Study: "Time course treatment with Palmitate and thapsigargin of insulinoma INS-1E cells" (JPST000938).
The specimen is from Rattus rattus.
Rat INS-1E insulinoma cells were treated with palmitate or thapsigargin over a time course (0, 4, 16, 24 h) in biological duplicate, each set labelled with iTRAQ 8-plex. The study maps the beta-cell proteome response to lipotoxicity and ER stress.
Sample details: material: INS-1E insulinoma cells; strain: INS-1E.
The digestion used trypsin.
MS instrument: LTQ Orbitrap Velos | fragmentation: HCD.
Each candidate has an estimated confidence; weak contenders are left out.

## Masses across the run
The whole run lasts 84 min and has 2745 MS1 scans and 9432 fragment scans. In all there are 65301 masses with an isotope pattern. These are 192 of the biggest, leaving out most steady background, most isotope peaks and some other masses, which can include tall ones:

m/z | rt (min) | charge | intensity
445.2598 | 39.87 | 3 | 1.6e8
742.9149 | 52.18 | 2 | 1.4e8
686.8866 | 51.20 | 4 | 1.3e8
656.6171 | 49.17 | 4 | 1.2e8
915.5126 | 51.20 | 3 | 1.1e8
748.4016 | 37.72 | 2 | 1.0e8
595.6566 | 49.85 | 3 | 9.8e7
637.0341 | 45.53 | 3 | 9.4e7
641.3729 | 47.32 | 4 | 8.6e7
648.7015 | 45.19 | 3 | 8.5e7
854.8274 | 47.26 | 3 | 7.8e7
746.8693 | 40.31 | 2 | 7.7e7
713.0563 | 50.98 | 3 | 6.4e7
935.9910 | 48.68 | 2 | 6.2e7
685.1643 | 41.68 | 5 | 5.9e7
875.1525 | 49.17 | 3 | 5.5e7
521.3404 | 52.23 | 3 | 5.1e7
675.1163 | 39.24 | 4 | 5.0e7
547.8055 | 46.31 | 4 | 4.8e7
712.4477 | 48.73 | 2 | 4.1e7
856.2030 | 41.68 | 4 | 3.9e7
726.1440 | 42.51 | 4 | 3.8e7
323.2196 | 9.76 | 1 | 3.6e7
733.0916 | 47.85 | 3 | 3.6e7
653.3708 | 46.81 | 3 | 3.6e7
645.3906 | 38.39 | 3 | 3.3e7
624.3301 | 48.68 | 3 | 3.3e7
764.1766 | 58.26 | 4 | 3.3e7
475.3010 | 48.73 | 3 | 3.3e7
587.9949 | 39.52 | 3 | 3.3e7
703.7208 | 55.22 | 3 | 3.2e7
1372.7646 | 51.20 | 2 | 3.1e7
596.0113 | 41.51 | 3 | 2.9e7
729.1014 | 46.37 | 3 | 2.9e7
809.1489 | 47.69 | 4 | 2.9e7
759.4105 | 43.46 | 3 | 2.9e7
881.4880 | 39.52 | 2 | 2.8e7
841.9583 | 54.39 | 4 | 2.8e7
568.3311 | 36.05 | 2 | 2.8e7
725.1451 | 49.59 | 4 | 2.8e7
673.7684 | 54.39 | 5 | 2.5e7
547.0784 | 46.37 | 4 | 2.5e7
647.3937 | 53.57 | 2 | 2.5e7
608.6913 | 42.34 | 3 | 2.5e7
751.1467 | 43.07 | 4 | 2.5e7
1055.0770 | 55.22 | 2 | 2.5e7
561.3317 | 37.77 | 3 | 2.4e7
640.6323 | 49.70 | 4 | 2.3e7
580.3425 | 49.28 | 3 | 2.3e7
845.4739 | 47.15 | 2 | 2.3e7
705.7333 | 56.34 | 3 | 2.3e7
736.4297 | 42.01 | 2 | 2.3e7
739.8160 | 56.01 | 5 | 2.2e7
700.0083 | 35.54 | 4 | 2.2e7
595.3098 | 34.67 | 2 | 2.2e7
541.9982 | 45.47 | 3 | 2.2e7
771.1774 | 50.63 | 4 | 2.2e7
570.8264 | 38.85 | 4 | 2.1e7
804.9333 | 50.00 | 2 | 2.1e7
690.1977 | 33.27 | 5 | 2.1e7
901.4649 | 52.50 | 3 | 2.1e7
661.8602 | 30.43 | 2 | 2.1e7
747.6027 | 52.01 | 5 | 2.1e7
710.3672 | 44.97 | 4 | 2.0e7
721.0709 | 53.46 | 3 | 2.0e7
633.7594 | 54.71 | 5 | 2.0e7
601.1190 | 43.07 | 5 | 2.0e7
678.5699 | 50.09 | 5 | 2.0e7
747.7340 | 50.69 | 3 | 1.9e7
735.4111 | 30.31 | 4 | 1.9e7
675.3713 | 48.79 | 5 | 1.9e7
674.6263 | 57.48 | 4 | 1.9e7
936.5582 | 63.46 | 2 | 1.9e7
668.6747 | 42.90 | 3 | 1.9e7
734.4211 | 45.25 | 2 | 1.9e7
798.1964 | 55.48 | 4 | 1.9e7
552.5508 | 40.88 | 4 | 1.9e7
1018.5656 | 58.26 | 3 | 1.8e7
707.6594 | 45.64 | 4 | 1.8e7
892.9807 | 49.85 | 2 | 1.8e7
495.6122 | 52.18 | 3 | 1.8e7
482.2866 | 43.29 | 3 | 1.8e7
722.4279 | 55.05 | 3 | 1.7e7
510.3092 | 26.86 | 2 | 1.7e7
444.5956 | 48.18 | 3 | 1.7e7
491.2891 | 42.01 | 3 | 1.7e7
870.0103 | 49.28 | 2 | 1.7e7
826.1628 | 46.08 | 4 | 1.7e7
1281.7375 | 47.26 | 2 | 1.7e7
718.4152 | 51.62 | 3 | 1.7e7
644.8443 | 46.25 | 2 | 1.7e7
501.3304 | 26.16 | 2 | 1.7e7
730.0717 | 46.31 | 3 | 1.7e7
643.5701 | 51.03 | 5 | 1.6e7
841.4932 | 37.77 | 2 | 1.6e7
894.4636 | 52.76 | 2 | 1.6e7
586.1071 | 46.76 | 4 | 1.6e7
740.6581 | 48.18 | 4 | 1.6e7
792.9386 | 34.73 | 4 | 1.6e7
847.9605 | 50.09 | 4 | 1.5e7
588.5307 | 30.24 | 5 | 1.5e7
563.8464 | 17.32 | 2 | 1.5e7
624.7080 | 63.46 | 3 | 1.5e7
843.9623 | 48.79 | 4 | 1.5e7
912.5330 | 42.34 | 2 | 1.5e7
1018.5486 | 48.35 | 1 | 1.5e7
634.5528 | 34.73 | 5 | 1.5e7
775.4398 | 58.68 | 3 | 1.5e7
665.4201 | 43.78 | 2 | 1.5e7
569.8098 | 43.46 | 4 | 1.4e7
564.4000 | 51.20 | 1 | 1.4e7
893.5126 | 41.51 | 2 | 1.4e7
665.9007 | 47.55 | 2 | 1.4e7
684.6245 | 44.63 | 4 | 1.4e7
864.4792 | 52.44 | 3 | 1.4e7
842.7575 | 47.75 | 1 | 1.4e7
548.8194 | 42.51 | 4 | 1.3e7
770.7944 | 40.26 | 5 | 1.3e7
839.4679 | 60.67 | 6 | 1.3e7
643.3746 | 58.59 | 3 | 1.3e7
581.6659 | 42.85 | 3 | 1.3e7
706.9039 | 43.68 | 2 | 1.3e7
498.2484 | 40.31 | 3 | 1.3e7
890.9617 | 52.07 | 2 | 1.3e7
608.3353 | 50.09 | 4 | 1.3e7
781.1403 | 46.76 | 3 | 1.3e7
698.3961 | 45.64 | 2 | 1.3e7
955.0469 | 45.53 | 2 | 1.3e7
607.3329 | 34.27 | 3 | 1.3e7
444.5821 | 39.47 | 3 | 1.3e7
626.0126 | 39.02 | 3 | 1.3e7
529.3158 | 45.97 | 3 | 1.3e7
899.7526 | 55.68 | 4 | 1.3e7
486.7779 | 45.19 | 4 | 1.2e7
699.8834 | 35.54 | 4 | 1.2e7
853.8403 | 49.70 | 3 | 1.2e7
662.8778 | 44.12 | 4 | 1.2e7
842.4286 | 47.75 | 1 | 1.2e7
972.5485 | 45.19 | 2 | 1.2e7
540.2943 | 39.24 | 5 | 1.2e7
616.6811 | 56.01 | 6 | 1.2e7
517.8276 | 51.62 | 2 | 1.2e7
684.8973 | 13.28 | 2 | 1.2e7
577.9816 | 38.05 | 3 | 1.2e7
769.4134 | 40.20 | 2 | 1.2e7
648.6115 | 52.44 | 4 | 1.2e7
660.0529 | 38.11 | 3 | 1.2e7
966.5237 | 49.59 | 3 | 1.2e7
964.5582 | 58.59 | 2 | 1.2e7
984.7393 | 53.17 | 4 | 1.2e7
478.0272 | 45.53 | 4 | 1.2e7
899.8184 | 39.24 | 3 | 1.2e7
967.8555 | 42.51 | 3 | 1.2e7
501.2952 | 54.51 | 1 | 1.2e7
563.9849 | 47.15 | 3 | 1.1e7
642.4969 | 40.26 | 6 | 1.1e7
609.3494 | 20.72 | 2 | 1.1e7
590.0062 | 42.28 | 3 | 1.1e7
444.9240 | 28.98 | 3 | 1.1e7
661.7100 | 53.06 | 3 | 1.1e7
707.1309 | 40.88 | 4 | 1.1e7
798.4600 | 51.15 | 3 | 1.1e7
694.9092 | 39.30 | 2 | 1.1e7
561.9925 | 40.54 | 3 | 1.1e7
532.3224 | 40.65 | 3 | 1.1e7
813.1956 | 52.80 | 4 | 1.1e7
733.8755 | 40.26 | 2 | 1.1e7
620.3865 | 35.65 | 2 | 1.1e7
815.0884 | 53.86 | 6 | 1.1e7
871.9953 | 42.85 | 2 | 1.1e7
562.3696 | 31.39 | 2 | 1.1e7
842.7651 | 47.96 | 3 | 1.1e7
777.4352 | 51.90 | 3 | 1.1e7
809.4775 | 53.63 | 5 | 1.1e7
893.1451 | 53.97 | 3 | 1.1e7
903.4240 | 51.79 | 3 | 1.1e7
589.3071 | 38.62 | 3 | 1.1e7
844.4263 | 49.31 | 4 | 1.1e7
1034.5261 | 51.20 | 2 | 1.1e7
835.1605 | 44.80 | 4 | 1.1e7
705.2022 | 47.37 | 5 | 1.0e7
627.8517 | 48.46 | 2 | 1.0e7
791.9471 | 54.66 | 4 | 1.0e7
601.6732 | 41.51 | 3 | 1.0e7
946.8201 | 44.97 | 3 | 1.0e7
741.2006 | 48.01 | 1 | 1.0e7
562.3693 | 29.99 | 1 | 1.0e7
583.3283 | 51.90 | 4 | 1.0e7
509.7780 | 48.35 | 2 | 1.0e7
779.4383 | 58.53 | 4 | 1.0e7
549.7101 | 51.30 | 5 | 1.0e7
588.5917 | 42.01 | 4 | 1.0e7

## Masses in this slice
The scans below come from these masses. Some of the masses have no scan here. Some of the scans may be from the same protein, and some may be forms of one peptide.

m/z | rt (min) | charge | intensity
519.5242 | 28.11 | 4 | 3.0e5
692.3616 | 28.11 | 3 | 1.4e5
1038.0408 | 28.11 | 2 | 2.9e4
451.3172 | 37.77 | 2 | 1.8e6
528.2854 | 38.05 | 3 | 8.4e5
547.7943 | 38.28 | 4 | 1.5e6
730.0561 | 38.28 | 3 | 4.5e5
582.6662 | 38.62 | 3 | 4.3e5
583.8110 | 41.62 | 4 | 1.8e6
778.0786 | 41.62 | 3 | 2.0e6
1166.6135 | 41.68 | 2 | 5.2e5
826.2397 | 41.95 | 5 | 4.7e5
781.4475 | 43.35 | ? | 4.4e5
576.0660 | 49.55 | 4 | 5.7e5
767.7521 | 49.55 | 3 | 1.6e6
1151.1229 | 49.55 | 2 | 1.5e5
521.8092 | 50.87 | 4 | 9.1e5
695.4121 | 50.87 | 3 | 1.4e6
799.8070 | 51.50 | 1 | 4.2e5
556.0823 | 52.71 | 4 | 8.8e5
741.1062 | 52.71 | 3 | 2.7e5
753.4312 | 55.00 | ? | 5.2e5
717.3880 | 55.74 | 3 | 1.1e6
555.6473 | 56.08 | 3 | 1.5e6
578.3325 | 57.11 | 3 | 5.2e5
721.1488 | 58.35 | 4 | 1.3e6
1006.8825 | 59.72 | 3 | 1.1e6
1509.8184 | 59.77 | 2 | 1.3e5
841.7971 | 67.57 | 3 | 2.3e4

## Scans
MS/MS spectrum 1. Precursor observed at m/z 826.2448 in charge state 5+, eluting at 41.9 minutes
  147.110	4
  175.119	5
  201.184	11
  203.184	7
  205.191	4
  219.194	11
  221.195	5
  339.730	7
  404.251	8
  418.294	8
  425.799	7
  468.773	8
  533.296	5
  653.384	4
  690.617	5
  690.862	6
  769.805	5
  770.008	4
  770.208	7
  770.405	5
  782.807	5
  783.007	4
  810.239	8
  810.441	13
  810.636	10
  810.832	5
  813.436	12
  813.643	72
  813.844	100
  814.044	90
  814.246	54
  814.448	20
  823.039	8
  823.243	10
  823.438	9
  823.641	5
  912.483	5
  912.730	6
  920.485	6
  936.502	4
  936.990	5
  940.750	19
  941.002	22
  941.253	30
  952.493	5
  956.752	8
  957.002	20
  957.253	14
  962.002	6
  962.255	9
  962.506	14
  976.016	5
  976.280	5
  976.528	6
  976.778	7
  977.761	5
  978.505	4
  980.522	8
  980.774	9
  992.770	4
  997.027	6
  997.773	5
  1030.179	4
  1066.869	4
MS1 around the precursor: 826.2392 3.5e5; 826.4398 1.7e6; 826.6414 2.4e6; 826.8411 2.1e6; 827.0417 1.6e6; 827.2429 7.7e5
Sequences that fit: unassigned

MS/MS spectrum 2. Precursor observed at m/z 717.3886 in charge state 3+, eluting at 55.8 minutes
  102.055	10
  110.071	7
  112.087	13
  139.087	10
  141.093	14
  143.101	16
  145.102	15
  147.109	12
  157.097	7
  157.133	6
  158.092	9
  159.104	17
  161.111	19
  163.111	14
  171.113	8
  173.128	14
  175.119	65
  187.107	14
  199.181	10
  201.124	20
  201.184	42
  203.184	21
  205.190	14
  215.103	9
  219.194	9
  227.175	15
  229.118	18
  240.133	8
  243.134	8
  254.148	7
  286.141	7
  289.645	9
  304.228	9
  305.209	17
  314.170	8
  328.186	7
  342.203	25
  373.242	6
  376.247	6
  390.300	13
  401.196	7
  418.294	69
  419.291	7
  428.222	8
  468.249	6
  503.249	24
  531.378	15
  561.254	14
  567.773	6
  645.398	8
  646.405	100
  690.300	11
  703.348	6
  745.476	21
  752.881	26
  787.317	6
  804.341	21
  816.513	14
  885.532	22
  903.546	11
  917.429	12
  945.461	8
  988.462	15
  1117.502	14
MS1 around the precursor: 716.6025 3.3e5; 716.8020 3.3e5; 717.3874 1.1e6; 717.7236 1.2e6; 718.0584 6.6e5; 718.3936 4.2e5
Sequences that fit:
  (+304.21)-ILDVASLEALNEC(+57.02)SRR, 0.99
Explained peaks: 102.055 [imm E] | 112.087 [imm R-NH3] | 158.092 [y1-NH3] | 171.113 [internal-VA] | 173.128 [internal-SL-CO] | 175.119 [y1] | 187.107 [internal-DV-CO] | 201.124 [internal-SL] | 215.103 [internal-DV] | 229.118 [internal-LD] | 243.134 [internal-LE] | 286.141 [internal-DVA] | 289.645 [y4²⁺] | 305.209 [intact tag] | 314.170 [internal-LEA] | 328.186 [internal-LDV] | 390.300 [a1] | 418.294 [b1] | 419.291 [b1 13C] | 503.249 [y8²⁺] | 531.378 [b2] | 561.254 [y4-NH3] | 567.773 [y9²⁺] | 646.405 [b3] | 690.300 [y5-NH3] | 703.348 [y12²⁺] | 745.476 [b4] | 752.881 [y13²⁺] | 804.341 [y6-NH3] | 816.513 [b5] | 885.532 [b6-H2O] | 903.546 [b6] | 917.429 [y7-NH3] | 988.462 [y8-NH3] | 1117.502 [y9-NH3]

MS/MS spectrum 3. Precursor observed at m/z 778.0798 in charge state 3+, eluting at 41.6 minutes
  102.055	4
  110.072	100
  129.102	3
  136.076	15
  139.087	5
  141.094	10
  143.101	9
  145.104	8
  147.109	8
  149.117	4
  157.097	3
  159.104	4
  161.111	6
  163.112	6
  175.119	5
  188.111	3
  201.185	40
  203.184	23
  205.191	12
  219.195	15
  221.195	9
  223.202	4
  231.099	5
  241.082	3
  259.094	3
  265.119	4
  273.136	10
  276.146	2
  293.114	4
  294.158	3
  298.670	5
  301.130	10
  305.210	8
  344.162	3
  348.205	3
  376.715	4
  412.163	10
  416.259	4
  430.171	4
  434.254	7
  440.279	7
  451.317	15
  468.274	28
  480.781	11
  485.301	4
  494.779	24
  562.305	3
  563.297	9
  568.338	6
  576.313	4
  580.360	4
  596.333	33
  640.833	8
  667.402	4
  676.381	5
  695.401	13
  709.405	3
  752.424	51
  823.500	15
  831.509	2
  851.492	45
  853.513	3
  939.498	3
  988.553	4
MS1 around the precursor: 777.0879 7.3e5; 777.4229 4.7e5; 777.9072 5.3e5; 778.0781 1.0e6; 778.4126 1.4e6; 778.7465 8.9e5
Sequences that fit:
  (+304.21)-YQVGVHYELTEEEK(+304.21), 0.99
Explained peaks: 102.055 [imm E] | 110.072 [imm H] | 129.102 [internal-VG-CO] | 136.076 [imm Y] | 157.097 [internal-VG] | 231.099 [internal-TE] | 241.082 [internal-EE-H2O] | 259.094 [internal-EE] | 265.119 [internal-YE-CO] | 273.136 [internal-HY-CO] | 293.114 [internal-YE] | 294.158 [internal-GVH] | 301.130 [internal-HY] | 305.210 [intact tag] | 412.163 [internal-HYE-H2O] | 430.171 [internal-HYE] | 440.279 [a1] | 451.317 [y1] | 468.274 [b1] | 494.779 [b6²⁺] | 568.338 [a2] | 576.313 [b7²⁺] | 580.360 [y2] | 596.333 [b2] | 640.833 [b8²⁺] | 667.402 [a3] | 695.401 [b3] | 709.405 [y3] | 752.424 [b4] | 823.500 [a5] | 851.492 [b5] | 939.498 [y5] | 988.553 [b6]

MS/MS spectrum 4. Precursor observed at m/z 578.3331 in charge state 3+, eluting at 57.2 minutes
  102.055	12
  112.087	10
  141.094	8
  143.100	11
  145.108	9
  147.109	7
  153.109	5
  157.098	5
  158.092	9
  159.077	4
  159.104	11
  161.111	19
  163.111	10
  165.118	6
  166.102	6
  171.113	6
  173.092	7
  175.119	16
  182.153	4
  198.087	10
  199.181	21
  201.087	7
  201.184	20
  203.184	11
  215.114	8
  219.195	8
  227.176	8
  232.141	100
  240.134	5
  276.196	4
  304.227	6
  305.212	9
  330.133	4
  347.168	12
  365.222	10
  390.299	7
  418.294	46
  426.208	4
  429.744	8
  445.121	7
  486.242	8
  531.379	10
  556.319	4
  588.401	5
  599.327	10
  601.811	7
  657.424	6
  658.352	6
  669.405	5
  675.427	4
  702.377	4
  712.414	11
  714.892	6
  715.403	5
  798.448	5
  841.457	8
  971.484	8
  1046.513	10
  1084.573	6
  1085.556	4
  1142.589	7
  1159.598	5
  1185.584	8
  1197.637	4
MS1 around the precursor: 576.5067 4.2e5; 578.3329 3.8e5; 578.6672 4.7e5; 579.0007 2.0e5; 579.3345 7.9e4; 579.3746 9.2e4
Sequences that fit:
  (+304.21)-LIGSAEELIRDGR, 0.99
Explained peaks: 102.055 [imm E] | 112.087 [imm R-NH3] | 158.092 [y1-NH3] | 159.077 [internal-SA] | 171.113 [internal-IG] | 173.092 [internal-AE-CO] | 175.119 [y1] | 199.181 [internal-LI-CO] | 201.087 [internal-AE] | 215.114 [y2-NH3] | 227.176 [internal-LI] | 232.141 [y2] | 305.212 [intact tag] | 330.133 [internal-AEE] | 347.168 [y3] | 365.222 [y6²⁺] | 390.299 [a1] | 418.294 [b1] | 429.744 [y7²⁺] | 486.242 [y4-NH3] | 531.379 [b2] | 588.401 [b3] | 599.327 [y5-NH3] | 601.811 [y11²⁺] | 657.424 [b4-H2O] | 658.352 [y12²⁺] | 675.427 [b4] | 712.414 [y6-NH3] | 841.457 [y7-NH3] | 1185.584 [y11-NH3]

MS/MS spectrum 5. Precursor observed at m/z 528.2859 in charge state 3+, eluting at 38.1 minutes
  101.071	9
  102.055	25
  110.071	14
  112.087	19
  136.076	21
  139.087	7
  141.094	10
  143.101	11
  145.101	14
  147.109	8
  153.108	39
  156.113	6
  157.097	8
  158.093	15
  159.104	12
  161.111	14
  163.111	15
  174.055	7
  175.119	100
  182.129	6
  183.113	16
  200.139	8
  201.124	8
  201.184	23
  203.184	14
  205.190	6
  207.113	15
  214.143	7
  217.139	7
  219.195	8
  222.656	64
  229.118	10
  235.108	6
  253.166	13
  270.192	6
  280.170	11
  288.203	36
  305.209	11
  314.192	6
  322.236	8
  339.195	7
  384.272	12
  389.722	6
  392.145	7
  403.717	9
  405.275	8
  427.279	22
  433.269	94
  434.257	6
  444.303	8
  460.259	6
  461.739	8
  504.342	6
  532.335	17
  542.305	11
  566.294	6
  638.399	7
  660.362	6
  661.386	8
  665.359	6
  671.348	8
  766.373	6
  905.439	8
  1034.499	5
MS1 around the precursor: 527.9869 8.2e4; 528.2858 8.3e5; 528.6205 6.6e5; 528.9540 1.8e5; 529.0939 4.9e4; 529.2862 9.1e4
Sequences that fit:
  (+304.21)-QVESFEDLRR, 0.99
Explained peaks: 101.071 [imm Q] | 102.055 [imm E] | 112.087 [imm R-NH3] | 158.093 [y1-NH3] | 175.119 [y1] | 201.124 [internal-VE-CO] | 207.113 [internal-SF-CO] | 214.143 [y3-NH3²⁺] | 222.656 [y3²⁺] | 229.118 [internal-VE] | 235.108 [internal-SF] | 270.192 [internal-LR] | 280.170 [y4²⁺] | 305.209 [intact tag] | 314.192 [y2-NH3] | 392.145 [internal-FED] | 405.275 [a1] | 427.279 [y3-NH3] | 433.269 [b1] | 444.303 [y3] | 461.739 [y7²⁺] | 504.342 [a2] | 532.335 [b2] | 542.305 [y4-NH3] | 661.386 [b3] | 671.348 [y5-NH3] | 905.439 [y7-NH3] | 1034.499 [y8-NH3]

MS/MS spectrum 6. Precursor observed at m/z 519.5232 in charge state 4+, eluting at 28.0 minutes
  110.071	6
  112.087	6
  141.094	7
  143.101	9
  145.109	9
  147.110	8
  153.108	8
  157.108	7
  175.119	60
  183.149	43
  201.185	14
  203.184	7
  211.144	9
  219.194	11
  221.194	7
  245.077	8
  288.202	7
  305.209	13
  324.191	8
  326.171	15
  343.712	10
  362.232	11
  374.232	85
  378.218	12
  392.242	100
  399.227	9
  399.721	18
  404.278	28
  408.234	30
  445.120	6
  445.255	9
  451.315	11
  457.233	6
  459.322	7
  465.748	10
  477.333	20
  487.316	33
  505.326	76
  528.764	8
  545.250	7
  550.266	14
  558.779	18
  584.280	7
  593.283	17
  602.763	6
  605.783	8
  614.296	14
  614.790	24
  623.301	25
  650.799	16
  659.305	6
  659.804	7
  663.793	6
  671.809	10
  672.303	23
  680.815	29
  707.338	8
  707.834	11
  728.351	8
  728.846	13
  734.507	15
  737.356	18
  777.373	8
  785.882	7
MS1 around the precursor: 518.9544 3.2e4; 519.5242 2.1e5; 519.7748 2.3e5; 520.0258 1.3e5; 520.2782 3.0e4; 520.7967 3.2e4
Sequences that fit:
  (+304.21)-SIPLDEGEDEAQRRR, 0.98
Explained peaks: 112.087 [imm R-NH3] | 157.108 [y1-H2O] | 175.119 [y1] | 183.149 [internal-IP-CO] | 211.144 [internal-IP] | 245.077 [internal-DE] | 305.209 [intact tag] | 326.171 [internal-PLD] | 343.712 [y5²⁺] | 392.242 [b1] | 399.227 [y6-H2O²⁺] | 399.721 [y6-NH3²⁺] | 408.234 [y6²⁺] | 457.233 [y7-NH3²⁺] | 465.748 [y7²⁺] | 477.333 [a2] | 505.326 [b2] | 550.266 [y9-NH3²⁺] | 558.779 [y9²⁺] | 614.296 [y10-H2O²⁺] | 614.790 [y10-NH3²⁺] | 623.301 [y10²⁺] | 671.809 [y11-H2O²⁺] | 672.303 [y11-NH3²⁺] | 680.815 [y11²⁺] | 728.351 [y12-H2O²⁺] | 728.846 [y12-NH3²⁺] | 737.356 [y12²⁺] | 777.373 [y13-NH3²⁺] | 785.882 [y13²⁺]

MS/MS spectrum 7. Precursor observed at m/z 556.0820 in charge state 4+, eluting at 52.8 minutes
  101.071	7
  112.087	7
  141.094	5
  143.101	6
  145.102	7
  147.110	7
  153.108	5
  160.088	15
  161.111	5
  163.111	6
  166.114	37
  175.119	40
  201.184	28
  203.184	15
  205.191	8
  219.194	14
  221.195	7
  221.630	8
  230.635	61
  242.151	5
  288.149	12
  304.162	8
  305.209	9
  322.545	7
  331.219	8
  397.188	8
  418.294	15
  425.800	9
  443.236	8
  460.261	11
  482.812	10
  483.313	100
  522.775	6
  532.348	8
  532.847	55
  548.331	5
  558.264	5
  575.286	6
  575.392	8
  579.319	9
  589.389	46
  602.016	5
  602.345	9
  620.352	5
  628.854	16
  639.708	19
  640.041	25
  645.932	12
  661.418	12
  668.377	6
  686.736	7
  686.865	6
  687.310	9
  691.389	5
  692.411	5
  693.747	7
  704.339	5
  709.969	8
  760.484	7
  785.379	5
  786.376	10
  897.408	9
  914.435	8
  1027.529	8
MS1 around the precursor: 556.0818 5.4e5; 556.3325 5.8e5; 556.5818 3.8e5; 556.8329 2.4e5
Sequences that fit:
  (+304.21)-LK(+304.21)DVLLQVEDERR, 0.99
Explained peaks: 101.071 [imm Q] | 112.087 [imm R-NH3] | 166.114 [y2²⁺] | 175.119 [y1] | 221.630 [y3-H2O²⁺] | 230.635 [y3²⁺] | 242.151 [internal-LQ] | 288.149 [y4²⁺] | 305.209 [intact tag] | 331.219 [y2] | 418.294 [b1] | 425.800 [b2²⁺] | 443.236 [y3-NH3] | 460.261 [y3] | 483.313 [b3²⁺] | 522.775 [y8²⁺] | 532.847 [b4²⁺] | 548.331 [internal-K(+304.21)D] | 558.264 [y4-NH3] | 575.286 [y4] | 579.319 [y9²⁺] | 589.389 [b5²⁺] | 602.016 [y12³⁺] | 602.345 [y12³⁺ 13C] | 620.352 [y10-NH3²⁺] | 628.854 [y10²⁺] | 645.932 [b6²⁺] | 687.310 [y5-NH3] | 704.339 [y5] | 709.969 [b7²⁺] | 760.484 [internal-K(+304.21)DVL] | 785.379 [y6-H2O] | 786.376 [y6-NH3] | 914.435 [y7-NH3] | 1027.529 [y8-NH3]

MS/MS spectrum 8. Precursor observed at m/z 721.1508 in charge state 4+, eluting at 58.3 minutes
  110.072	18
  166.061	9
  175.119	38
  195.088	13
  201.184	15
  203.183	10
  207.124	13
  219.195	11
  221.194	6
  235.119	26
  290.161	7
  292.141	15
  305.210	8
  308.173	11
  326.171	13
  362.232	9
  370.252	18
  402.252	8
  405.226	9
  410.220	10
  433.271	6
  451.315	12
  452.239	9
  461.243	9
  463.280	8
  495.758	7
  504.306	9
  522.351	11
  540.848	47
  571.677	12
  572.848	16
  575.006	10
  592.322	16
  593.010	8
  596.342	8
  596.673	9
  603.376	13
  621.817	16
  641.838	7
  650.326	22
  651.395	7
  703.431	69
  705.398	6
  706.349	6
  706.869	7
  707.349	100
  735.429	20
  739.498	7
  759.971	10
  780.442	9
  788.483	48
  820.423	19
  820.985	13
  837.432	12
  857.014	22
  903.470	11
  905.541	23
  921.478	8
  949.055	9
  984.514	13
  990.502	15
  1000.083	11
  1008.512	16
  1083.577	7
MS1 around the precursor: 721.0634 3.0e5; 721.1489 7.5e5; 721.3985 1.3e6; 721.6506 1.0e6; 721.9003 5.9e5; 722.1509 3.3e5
Sequences that fit:
  (+304.21)-GTEDITSPHGIPLDLLDRVM(+15.99)IIR, 0.99
Explained peaks: 110.072 [imm H] | 175.119 [y1] | 292.141 [internal-PHG] | 305.210 [intact tag] | 308.173 [internal-HGI] | 326.171 [internal-PLD] | 362.232 [b1] | 370.252 [y6-CH4SO²⁺] | 402.252 [y6²⁺] | 405.226 [internal-PHGI] | 463.280 [b2] | 540.848 [y9-CH4SO²⁺] | 572.848 [y9²⁺] | 592.322 [b3] | 593.010 [y15³⁺] | 621.817 [b9²⁺] | 650.326 [b10²⁺] | 703.431 [y12-CH4SO²⁺] | 706.869 [b11²⁺] | 707.349 [b4] | 735.429 [y12²⁺] | 739.498 [y6-CH4SO] | 820.423 [b5] | 903.470 [b6-H2O] | 921.478 [b6] | 990.502 [b7-H2O] | 1008.512 [b7]

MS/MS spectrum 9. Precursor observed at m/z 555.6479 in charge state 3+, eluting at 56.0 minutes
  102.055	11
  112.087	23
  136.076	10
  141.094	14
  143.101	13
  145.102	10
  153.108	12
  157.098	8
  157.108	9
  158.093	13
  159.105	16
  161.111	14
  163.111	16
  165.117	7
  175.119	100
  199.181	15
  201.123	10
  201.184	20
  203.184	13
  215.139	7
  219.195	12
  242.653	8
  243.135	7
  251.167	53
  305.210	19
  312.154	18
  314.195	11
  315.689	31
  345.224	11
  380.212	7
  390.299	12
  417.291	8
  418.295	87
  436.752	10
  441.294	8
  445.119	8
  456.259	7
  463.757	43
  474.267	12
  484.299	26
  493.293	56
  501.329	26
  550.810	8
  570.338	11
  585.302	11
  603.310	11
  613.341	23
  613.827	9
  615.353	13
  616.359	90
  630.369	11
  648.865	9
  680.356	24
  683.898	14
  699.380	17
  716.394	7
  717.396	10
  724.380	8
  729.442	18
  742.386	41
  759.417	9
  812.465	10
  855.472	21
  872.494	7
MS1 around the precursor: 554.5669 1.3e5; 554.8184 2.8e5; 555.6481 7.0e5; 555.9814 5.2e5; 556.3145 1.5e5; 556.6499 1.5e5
Sequences that fit:
  (+304.21)-LM(+15.99)DLLEEGLRR, 0.99
Explained peaks: 102.055 [imm E] | 112.087 [imm R-NH3] | 157.108 [y1-H2O] | 158.093 [y1-NH3] | 175.119 [y1] | 215.139 [internal-LE-CO] | 242.653 [y4-NH3²⁺] | 243.135 [internal-LE] | 251.167 [y4²⁺] | 305.210 [intact tag] | 314.195 [y2-NH3] | 315.689 [y5²⁺] | 380.212 [y6²⁺] | 390.299 [a1] | 418.295 [b1] | 436.752 [y7²⁺] | 456.259 [internal-EGLR] | 484.299 [y4-NH3] | 493.293 [y8²⁺] | 501.329 [y4] | 550.810 [y9²⁺] | 613.341 [y5-NH3] | 616.359 [b3-CH4SO] | 630.369 [y5] | 680.356 [b3] | 729.442 [b4-CH4SO] | 742.386 [y6-NH3] | 759.417 [y6] | 855.472 [y7-NH3] | 872.494 [y7]

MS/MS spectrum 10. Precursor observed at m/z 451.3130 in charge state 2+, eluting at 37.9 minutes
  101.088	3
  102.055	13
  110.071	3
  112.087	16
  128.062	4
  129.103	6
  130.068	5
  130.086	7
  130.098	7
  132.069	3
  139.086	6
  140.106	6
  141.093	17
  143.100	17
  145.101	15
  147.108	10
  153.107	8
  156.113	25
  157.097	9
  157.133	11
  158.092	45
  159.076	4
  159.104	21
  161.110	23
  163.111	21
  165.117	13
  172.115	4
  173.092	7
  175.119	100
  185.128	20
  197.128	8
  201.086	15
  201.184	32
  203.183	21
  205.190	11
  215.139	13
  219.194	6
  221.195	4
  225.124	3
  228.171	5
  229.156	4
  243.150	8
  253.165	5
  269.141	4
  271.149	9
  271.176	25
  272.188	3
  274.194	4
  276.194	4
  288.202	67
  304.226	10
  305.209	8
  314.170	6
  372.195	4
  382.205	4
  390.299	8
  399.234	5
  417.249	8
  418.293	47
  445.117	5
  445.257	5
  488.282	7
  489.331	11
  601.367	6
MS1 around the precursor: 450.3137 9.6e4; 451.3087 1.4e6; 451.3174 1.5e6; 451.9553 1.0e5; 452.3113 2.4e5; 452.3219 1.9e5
Sequences that fit: no peptide assigned

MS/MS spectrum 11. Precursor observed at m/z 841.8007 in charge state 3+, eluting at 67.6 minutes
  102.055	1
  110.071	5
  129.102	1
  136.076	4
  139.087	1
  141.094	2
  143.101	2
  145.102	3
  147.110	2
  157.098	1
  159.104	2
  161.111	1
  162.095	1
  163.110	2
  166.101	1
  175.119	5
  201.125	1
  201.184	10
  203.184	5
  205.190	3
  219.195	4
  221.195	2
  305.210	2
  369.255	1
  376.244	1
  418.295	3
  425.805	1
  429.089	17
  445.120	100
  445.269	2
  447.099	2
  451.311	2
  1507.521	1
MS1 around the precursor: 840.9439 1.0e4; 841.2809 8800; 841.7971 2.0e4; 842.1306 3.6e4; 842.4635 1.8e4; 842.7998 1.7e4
Sequences that fit: unknown

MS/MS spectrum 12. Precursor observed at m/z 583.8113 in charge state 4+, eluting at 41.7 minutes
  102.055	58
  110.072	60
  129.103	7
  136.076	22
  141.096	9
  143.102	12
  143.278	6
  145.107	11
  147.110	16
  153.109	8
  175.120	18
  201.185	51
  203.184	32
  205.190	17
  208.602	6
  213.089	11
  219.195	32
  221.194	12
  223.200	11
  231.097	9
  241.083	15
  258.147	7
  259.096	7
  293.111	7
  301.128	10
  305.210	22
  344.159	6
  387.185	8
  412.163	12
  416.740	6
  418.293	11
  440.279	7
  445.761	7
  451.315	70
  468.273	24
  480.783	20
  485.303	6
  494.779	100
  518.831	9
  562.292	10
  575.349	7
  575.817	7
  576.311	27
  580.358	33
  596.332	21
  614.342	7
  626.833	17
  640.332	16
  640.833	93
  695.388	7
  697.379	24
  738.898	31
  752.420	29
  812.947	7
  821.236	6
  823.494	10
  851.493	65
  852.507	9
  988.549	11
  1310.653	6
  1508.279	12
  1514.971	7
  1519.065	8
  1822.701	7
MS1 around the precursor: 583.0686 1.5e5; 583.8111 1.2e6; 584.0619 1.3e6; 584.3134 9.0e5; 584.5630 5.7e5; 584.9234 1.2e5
Same neutral mass as scan 3, in a different charge state and at about the same time. Recurring here: that scan's b4, b5, b6, b6²⁺, b7²⁺, b8²⁺, y1 and y2.
Sequences that fit:
  (+304.21)-YQVGVHYELTEEEK(+304.21), 0.99
Explained peaks: 102.055 [imm E] | 110.072 [imm H] | 136.076 [imm Y] | 213.089 [internal-TE-H2O] | 231.097 [internal-TE] | 241.083 [internal-EE-H2O] | 259.096 [internal-EE] | 293.111 [internal-YE] | 301.128 [internal-HY] | 305.210 [intact tag] | 440.279 [a1] | 451.315 [y1] | 468.273 [b1] | 494.779 [b6²⁺] | 576.311 [b7²⁺] | 580.358 [y2] | 596.332 [b2] | 640.833 [b8²⁺] | 697.379 [b9²⁺] | 738.898 [b10-H2O²⁺] | 752.420 [b4] | 823.494 [a5] | 851.493 [b5] | 852.507 [b5 13C] | 988.549 [b6]

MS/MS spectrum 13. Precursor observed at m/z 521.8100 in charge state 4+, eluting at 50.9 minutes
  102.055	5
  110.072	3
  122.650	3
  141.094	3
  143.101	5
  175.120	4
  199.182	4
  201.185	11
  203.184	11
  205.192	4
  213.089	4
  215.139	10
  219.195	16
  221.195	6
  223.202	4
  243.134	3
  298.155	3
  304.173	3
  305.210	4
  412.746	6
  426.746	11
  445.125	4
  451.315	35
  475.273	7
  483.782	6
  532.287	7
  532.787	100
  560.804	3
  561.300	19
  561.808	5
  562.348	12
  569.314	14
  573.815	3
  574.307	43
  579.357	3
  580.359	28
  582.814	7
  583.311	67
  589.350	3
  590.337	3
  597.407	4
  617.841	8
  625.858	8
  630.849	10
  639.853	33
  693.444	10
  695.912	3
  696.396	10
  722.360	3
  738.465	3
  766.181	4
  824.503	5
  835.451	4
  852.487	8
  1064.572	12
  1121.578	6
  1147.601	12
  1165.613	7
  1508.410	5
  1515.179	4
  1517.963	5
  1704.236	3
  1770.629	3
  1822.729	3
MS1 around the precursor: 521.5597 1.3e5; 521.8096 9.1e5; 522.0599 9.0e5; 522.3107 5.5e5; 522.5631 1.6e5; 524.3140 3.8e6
Sequences that fit:
  (+304.21)-DRYLPDTLLLEK(+304.21), 0.99
Explained peaks: 102.055 [imm E] | 213.089 [internal-PD] | 215.139 [internal-TL] | 243.134 [internal-LE] | 305.210 [intact tag] | 426.746 [b4²⁺] | 451.315 [y1] | 475.273 [b5²⁺] | 532.787 [b6²⁺] | 562.348 [y2-H2O] | 574.307 [b7-H2O²⁺] | 580.359 [y2] | 583.311 [b7²⁺] | 630.849 [b8-H2O²⁺] | 639.853 [b8²⁺] | 693.444 [y3] | 696.396 [b9²⁺] | 824.503 [a4] | 852.487 [b4] | 1064.572 [b6] | 1147.601 [b7-H2O] | 1165.613 [b7]

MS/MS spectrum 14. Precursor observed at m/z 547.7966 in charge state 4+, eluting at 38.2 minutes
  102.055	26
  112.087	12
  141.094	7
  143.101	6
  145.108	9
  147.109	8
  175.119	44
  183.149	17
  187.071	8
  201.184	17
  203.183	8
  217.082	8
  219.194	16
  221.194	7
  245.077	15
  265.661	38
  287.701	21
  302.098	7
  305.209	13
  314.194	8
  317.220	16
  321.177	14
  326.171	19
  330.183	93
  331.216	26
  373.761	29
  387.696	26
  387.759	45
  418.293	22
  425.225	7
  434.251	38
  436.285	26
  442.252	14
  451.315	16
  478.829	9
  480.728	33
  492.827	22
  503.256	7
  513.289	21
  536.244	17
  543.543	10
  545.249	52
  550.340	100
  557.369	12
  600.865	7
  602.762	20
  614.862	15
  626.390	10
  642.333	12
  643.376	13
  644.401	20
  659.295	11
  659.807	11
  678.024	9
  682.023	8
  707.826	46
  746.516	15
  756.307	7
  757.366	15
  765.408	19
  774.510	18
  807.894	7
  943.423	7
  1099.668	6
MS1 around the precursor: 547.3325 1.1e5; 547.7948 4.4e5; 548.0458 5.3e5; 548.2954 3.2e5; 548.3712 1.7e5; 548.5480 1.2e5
Sequences that fit:
  (+304.21)-LRSIPLDEGEDEAQRR, 0.99
Explained peaks: 102.055 [imm E] | 112.087 [imm R-NH3] | 175.119 [y1] | 187.071 [internal-EG] | 217.082 [internal-DE-CO] | 245.077 [internal-DE] | 265.661 [y4²⁺] | 287.701 [b2²⁺] | 302.098 [internal-DEG] | 305.209 [intact tag] | 314.194 [y2-NH3] | 321.177 [y5-H2O²⁺] | 326.171 [internal-PLD] | 330.183 [y5²⁺] | 331.216 [y2] | 387.696 [y6²⁺] | 387.759 [b4²⁺] | 418.293 [b1] | 436.285 [b5²⁺] | 442.252 [y3-NH3] | 480.728 [y8²⁺] | 492.827 [b6²⁺] | 513.289 [y4-NH3] | 536.244 [y9-H2O²⁺] | 543.543 [p-NH3⁴⁺] | 545.249 [y9²⁺] | 550.340 [b7²⁺] | 557.369 [b2-NH3] | 602.762 [y10²⁺] | 614.862 [b8²⁺] | 642.333 [y5-NH3] | 643.376 [b9²⁺] | 644.401 [b3-NH3] | 659.295 [y11²⁺] | 659.807 [y11²⁺ 13C] | 707.826 [y12²⁺] | 746.516 [a4] | 757.366 [y6-NH3] | 765.408 [b11²⁺] | 774.510 [b4] | 807.894 [y14²⁺] | 943.423 [y8-NH3] | 1099.668 [b7]

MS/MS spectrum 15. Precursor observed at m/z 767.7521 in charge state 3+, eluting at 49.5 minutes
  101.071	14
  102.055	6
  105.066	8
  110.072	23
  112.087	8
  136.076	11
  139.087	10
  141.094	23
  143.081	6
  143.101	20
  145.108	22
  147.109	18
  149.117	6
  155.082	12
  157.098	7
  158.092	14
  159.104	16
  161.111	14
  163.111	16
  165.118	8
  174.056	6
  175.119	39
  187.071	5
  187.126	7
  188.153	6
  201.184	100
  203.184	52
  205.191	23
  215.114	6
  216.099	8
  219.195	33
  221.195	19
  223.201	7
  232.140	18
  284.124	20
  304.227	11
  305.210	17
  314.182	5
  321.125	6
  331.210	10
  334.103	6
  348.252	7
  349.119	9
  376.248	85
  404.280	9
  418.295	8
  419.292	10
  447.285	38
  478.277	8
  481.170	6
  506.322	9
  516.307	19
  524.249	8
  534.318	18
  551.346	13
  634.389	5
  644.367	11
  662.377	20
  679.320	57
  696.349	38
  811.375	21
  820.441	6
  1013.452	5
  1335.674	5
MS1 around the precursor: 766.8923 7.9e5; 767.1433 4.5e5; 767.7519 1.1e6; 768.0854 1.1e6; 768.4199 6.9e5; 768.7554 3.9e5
Sequences that fit:
  (+304.21)-AASQPGELK(+304.21)DW(+31.99)FVGR, 0.90
Explained peaks: 101.071 [imm Q] | 102.055 [imm E] | 112.087 [imm R-NH3] | 155.082 [internal-PG] | 157.098 [internal-VG] | 158.092 [y1-NH3] | 175.119 [y1] | 187.071 [internal-GE] | 215.114 [y2-NH3] | 216.099 [internal-SQ] | 232.140 [y2] | 284.124 [internal-PGE] | 305.210 [intact tag] | 314.182 [y3-NH3] | 331.210 [y3] | 334.103 [internal-DW(+31.99)] | 348.252 [a1] | 376.248 [b1] | 419.292 [a2] | 447.285 [b2] | 478.277 [y4] | 481.170 [internal-DW(+31.99)F] | 506.322 [a3] | 516.307 [b3-H2O] | 534.318 [b3] | 634.389 [a4] | 644.367 [b4-H2O] | 662.377 [b4] | 679.320 [y5-NH3] | 696.349 [y5] | 811.375 [y6] | 820.441 [y11²⁺]

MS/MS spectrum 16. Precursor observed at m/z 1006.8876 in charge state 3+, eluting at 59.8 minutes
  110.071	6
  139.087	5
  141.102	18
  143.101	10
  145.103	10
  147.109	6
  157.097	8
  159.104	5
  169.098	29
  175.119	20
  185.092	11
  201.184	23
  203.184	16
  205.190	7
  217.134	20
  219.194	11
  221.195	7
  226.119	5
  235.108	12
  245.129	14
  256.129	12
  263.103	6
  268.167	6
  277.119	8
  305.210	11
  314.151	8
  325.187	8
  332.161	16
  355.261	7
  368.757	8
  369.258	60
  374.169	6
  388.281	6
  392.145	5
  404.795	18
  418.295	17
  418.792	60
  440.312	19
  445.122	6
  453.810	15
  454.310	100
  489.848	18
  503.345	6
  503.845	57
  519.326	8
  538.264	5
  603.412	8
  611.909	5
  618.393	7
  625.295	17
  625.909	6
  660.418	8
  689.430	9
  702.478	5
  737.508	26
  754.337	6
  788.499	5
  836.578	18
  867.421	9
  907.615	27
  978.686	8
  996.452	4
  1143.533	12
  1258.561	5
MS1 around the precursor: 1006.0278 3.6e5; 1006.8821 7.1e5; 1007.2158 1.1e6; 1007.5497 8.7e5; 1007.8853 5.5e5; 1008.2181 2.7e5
Sequences that fit:
  (+304.21)-K(+304.21)VAVPFSPAVGVDFELESFSER, 0.99
Explained peaks: 141.102 [internal-PA-CO] | 157.097 [internal-VG] | 169.098 [internal-PA] | 175.119 [y1] | 185.092 [internal-SP] | 217.134 [internal-PF-CO] | 235.108 [internal-FS] | 245.129 [internal-PF] | 256.129 [internal-SPA] | 263.103 [internal-DF] | 268.167 [internal-AVP] | 277.119 [internal-FE] | 305.210 [intact tag] | 314.151 [internal-PFS-H2O] | 325.187 [internal-PAVG] | 332.161 [internal-PFS] | 369.258 [b1²⁺] | 374.169 [y3-NH3] | 392.145 [internal-DFE] | 418.792 [b2²⁺] | 454.310 [b3²⁺] | 503.845 [b4²⁺] | 538.264 [y4] | 625.295 [y5] | 625.909 [b6²⁺] | 660.418 [b7-H2O²⁺] | 737.508 [b1] | 754.337 [y6] | 836.578 [b2] | 867.421 [y7] | 907.615 [b3] | 996.452 [y8] | 1143.533 [y9] | 1258.561 [y10]

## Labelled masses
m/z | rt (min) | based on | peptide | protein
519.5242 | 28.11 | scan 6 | (+304.21)-SIPLDEGEDEAQRRR | Dync1h1
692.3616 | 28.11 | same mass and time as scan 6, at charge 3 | (+304.21)-SIPLDEGEDEAQRRR | Dync1h1
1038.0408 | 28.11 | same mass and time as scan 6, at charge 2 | (+304.21)-SIPLDEGEDEAQRRR | Dync1h1
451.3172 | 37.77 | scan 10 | unknown | -
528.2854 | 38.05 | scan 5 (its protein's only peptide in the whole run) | (+304.21)-QVESFEDLRR | Thoc2 (rests on one peptide)
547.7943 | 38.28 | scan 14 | (+304.21)-LRSIPLDEGEDEAQRR | Dync1h1
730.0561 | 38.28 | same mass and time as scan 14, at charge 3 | (+304.21)-LRSIPLDEGEDEAQRR | Dync1h1
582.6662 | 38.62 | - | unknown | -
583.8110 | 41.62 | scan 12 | (+304.21)-YQVGVHYELTEEEK(+304.21) | Dync1h1
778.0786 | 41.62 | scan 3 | (+304.21)-YQVGVHYELTEEEK(+304.21) | Dync1h1
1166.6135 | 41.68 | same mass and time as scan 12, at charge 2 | (+304.21)-YQVGVHYELTEEEK(+304.21) | Dync1h1
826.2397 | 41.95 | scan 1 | unknown | -
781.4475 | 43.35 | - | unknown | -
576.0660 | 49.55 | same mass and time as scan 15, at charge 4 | (+304.21)-AASQPGELK(+304.21)DW(+31.99)FVGR | Cpe
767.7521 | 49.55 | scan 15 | (+304.21)-AASQPGELK(+304.21)DW(+31.99)FVGR | Cpe
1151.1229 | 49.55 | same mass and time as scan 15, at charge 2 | (+304.21)-AASQPGELK(+304.21)DW(+31.99)FVGR | Cpe
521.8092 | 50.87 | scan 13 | (+304.21)-DRYLPDTLLLEK(+304.21) | Comt
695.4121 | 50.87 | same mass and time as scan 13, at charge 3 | (+304.21)-DRYLPDTLLLEK(+304.21) | Comt
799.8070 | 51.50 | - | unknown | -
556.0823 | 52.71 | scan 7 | (+304.21)-LK(+304.21)DVLLQVEDERR | Myh9
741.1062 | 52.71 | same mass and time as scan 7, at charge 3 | (+304.21)-LK(+304.21)DVLLQVEDERR | Myh9
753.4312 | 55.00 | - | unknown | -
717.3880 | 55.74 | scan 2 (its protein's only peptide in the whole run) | (+304.21)-ILDVASLEALNEC(+57.02)SRR | Gcn1 (rests on one peptide)
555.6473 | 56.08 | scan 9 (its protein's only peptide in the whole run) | (+304.21)-LM(+15.99)DLLEEGLRR | Rars1 (rests on one peptide)
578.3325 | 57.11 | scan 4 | (+304.21)-LIGSAEELIRDGR | Dnajc3
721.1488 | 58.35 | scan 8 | (+304.21)-GTEDITSPHGIPLDLLDRVM(+15.99)IIR | Ruvbl1
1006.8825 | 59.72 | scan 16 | (+304.21)-K(+304.21)VAVPFSPAVGVDFELESFSER | Cpe
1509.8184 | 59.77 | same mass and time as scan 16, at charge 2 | (+304.21)-K(+304.21)VAVPFSPAVGVDFELESFSER | Cpe
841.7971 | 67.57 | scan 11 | unknown | -

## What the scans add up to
- Scans 3, 6, 12 and 14: 3 peptides of Cytoplasmic dynein 1 heavy chain 1 (Dync1h1, M0R9X8, Rattus norvegicus). These scans cover residues 1002-1015 and 2382-2398 of its 4646 residues.
- Scans 15 and 16: 2 peptides of Carboxypeptidase E (Cpe, P15087, Rattus norvegicus). These scans cover residues 165-179 and 434-455 of its 476 residues.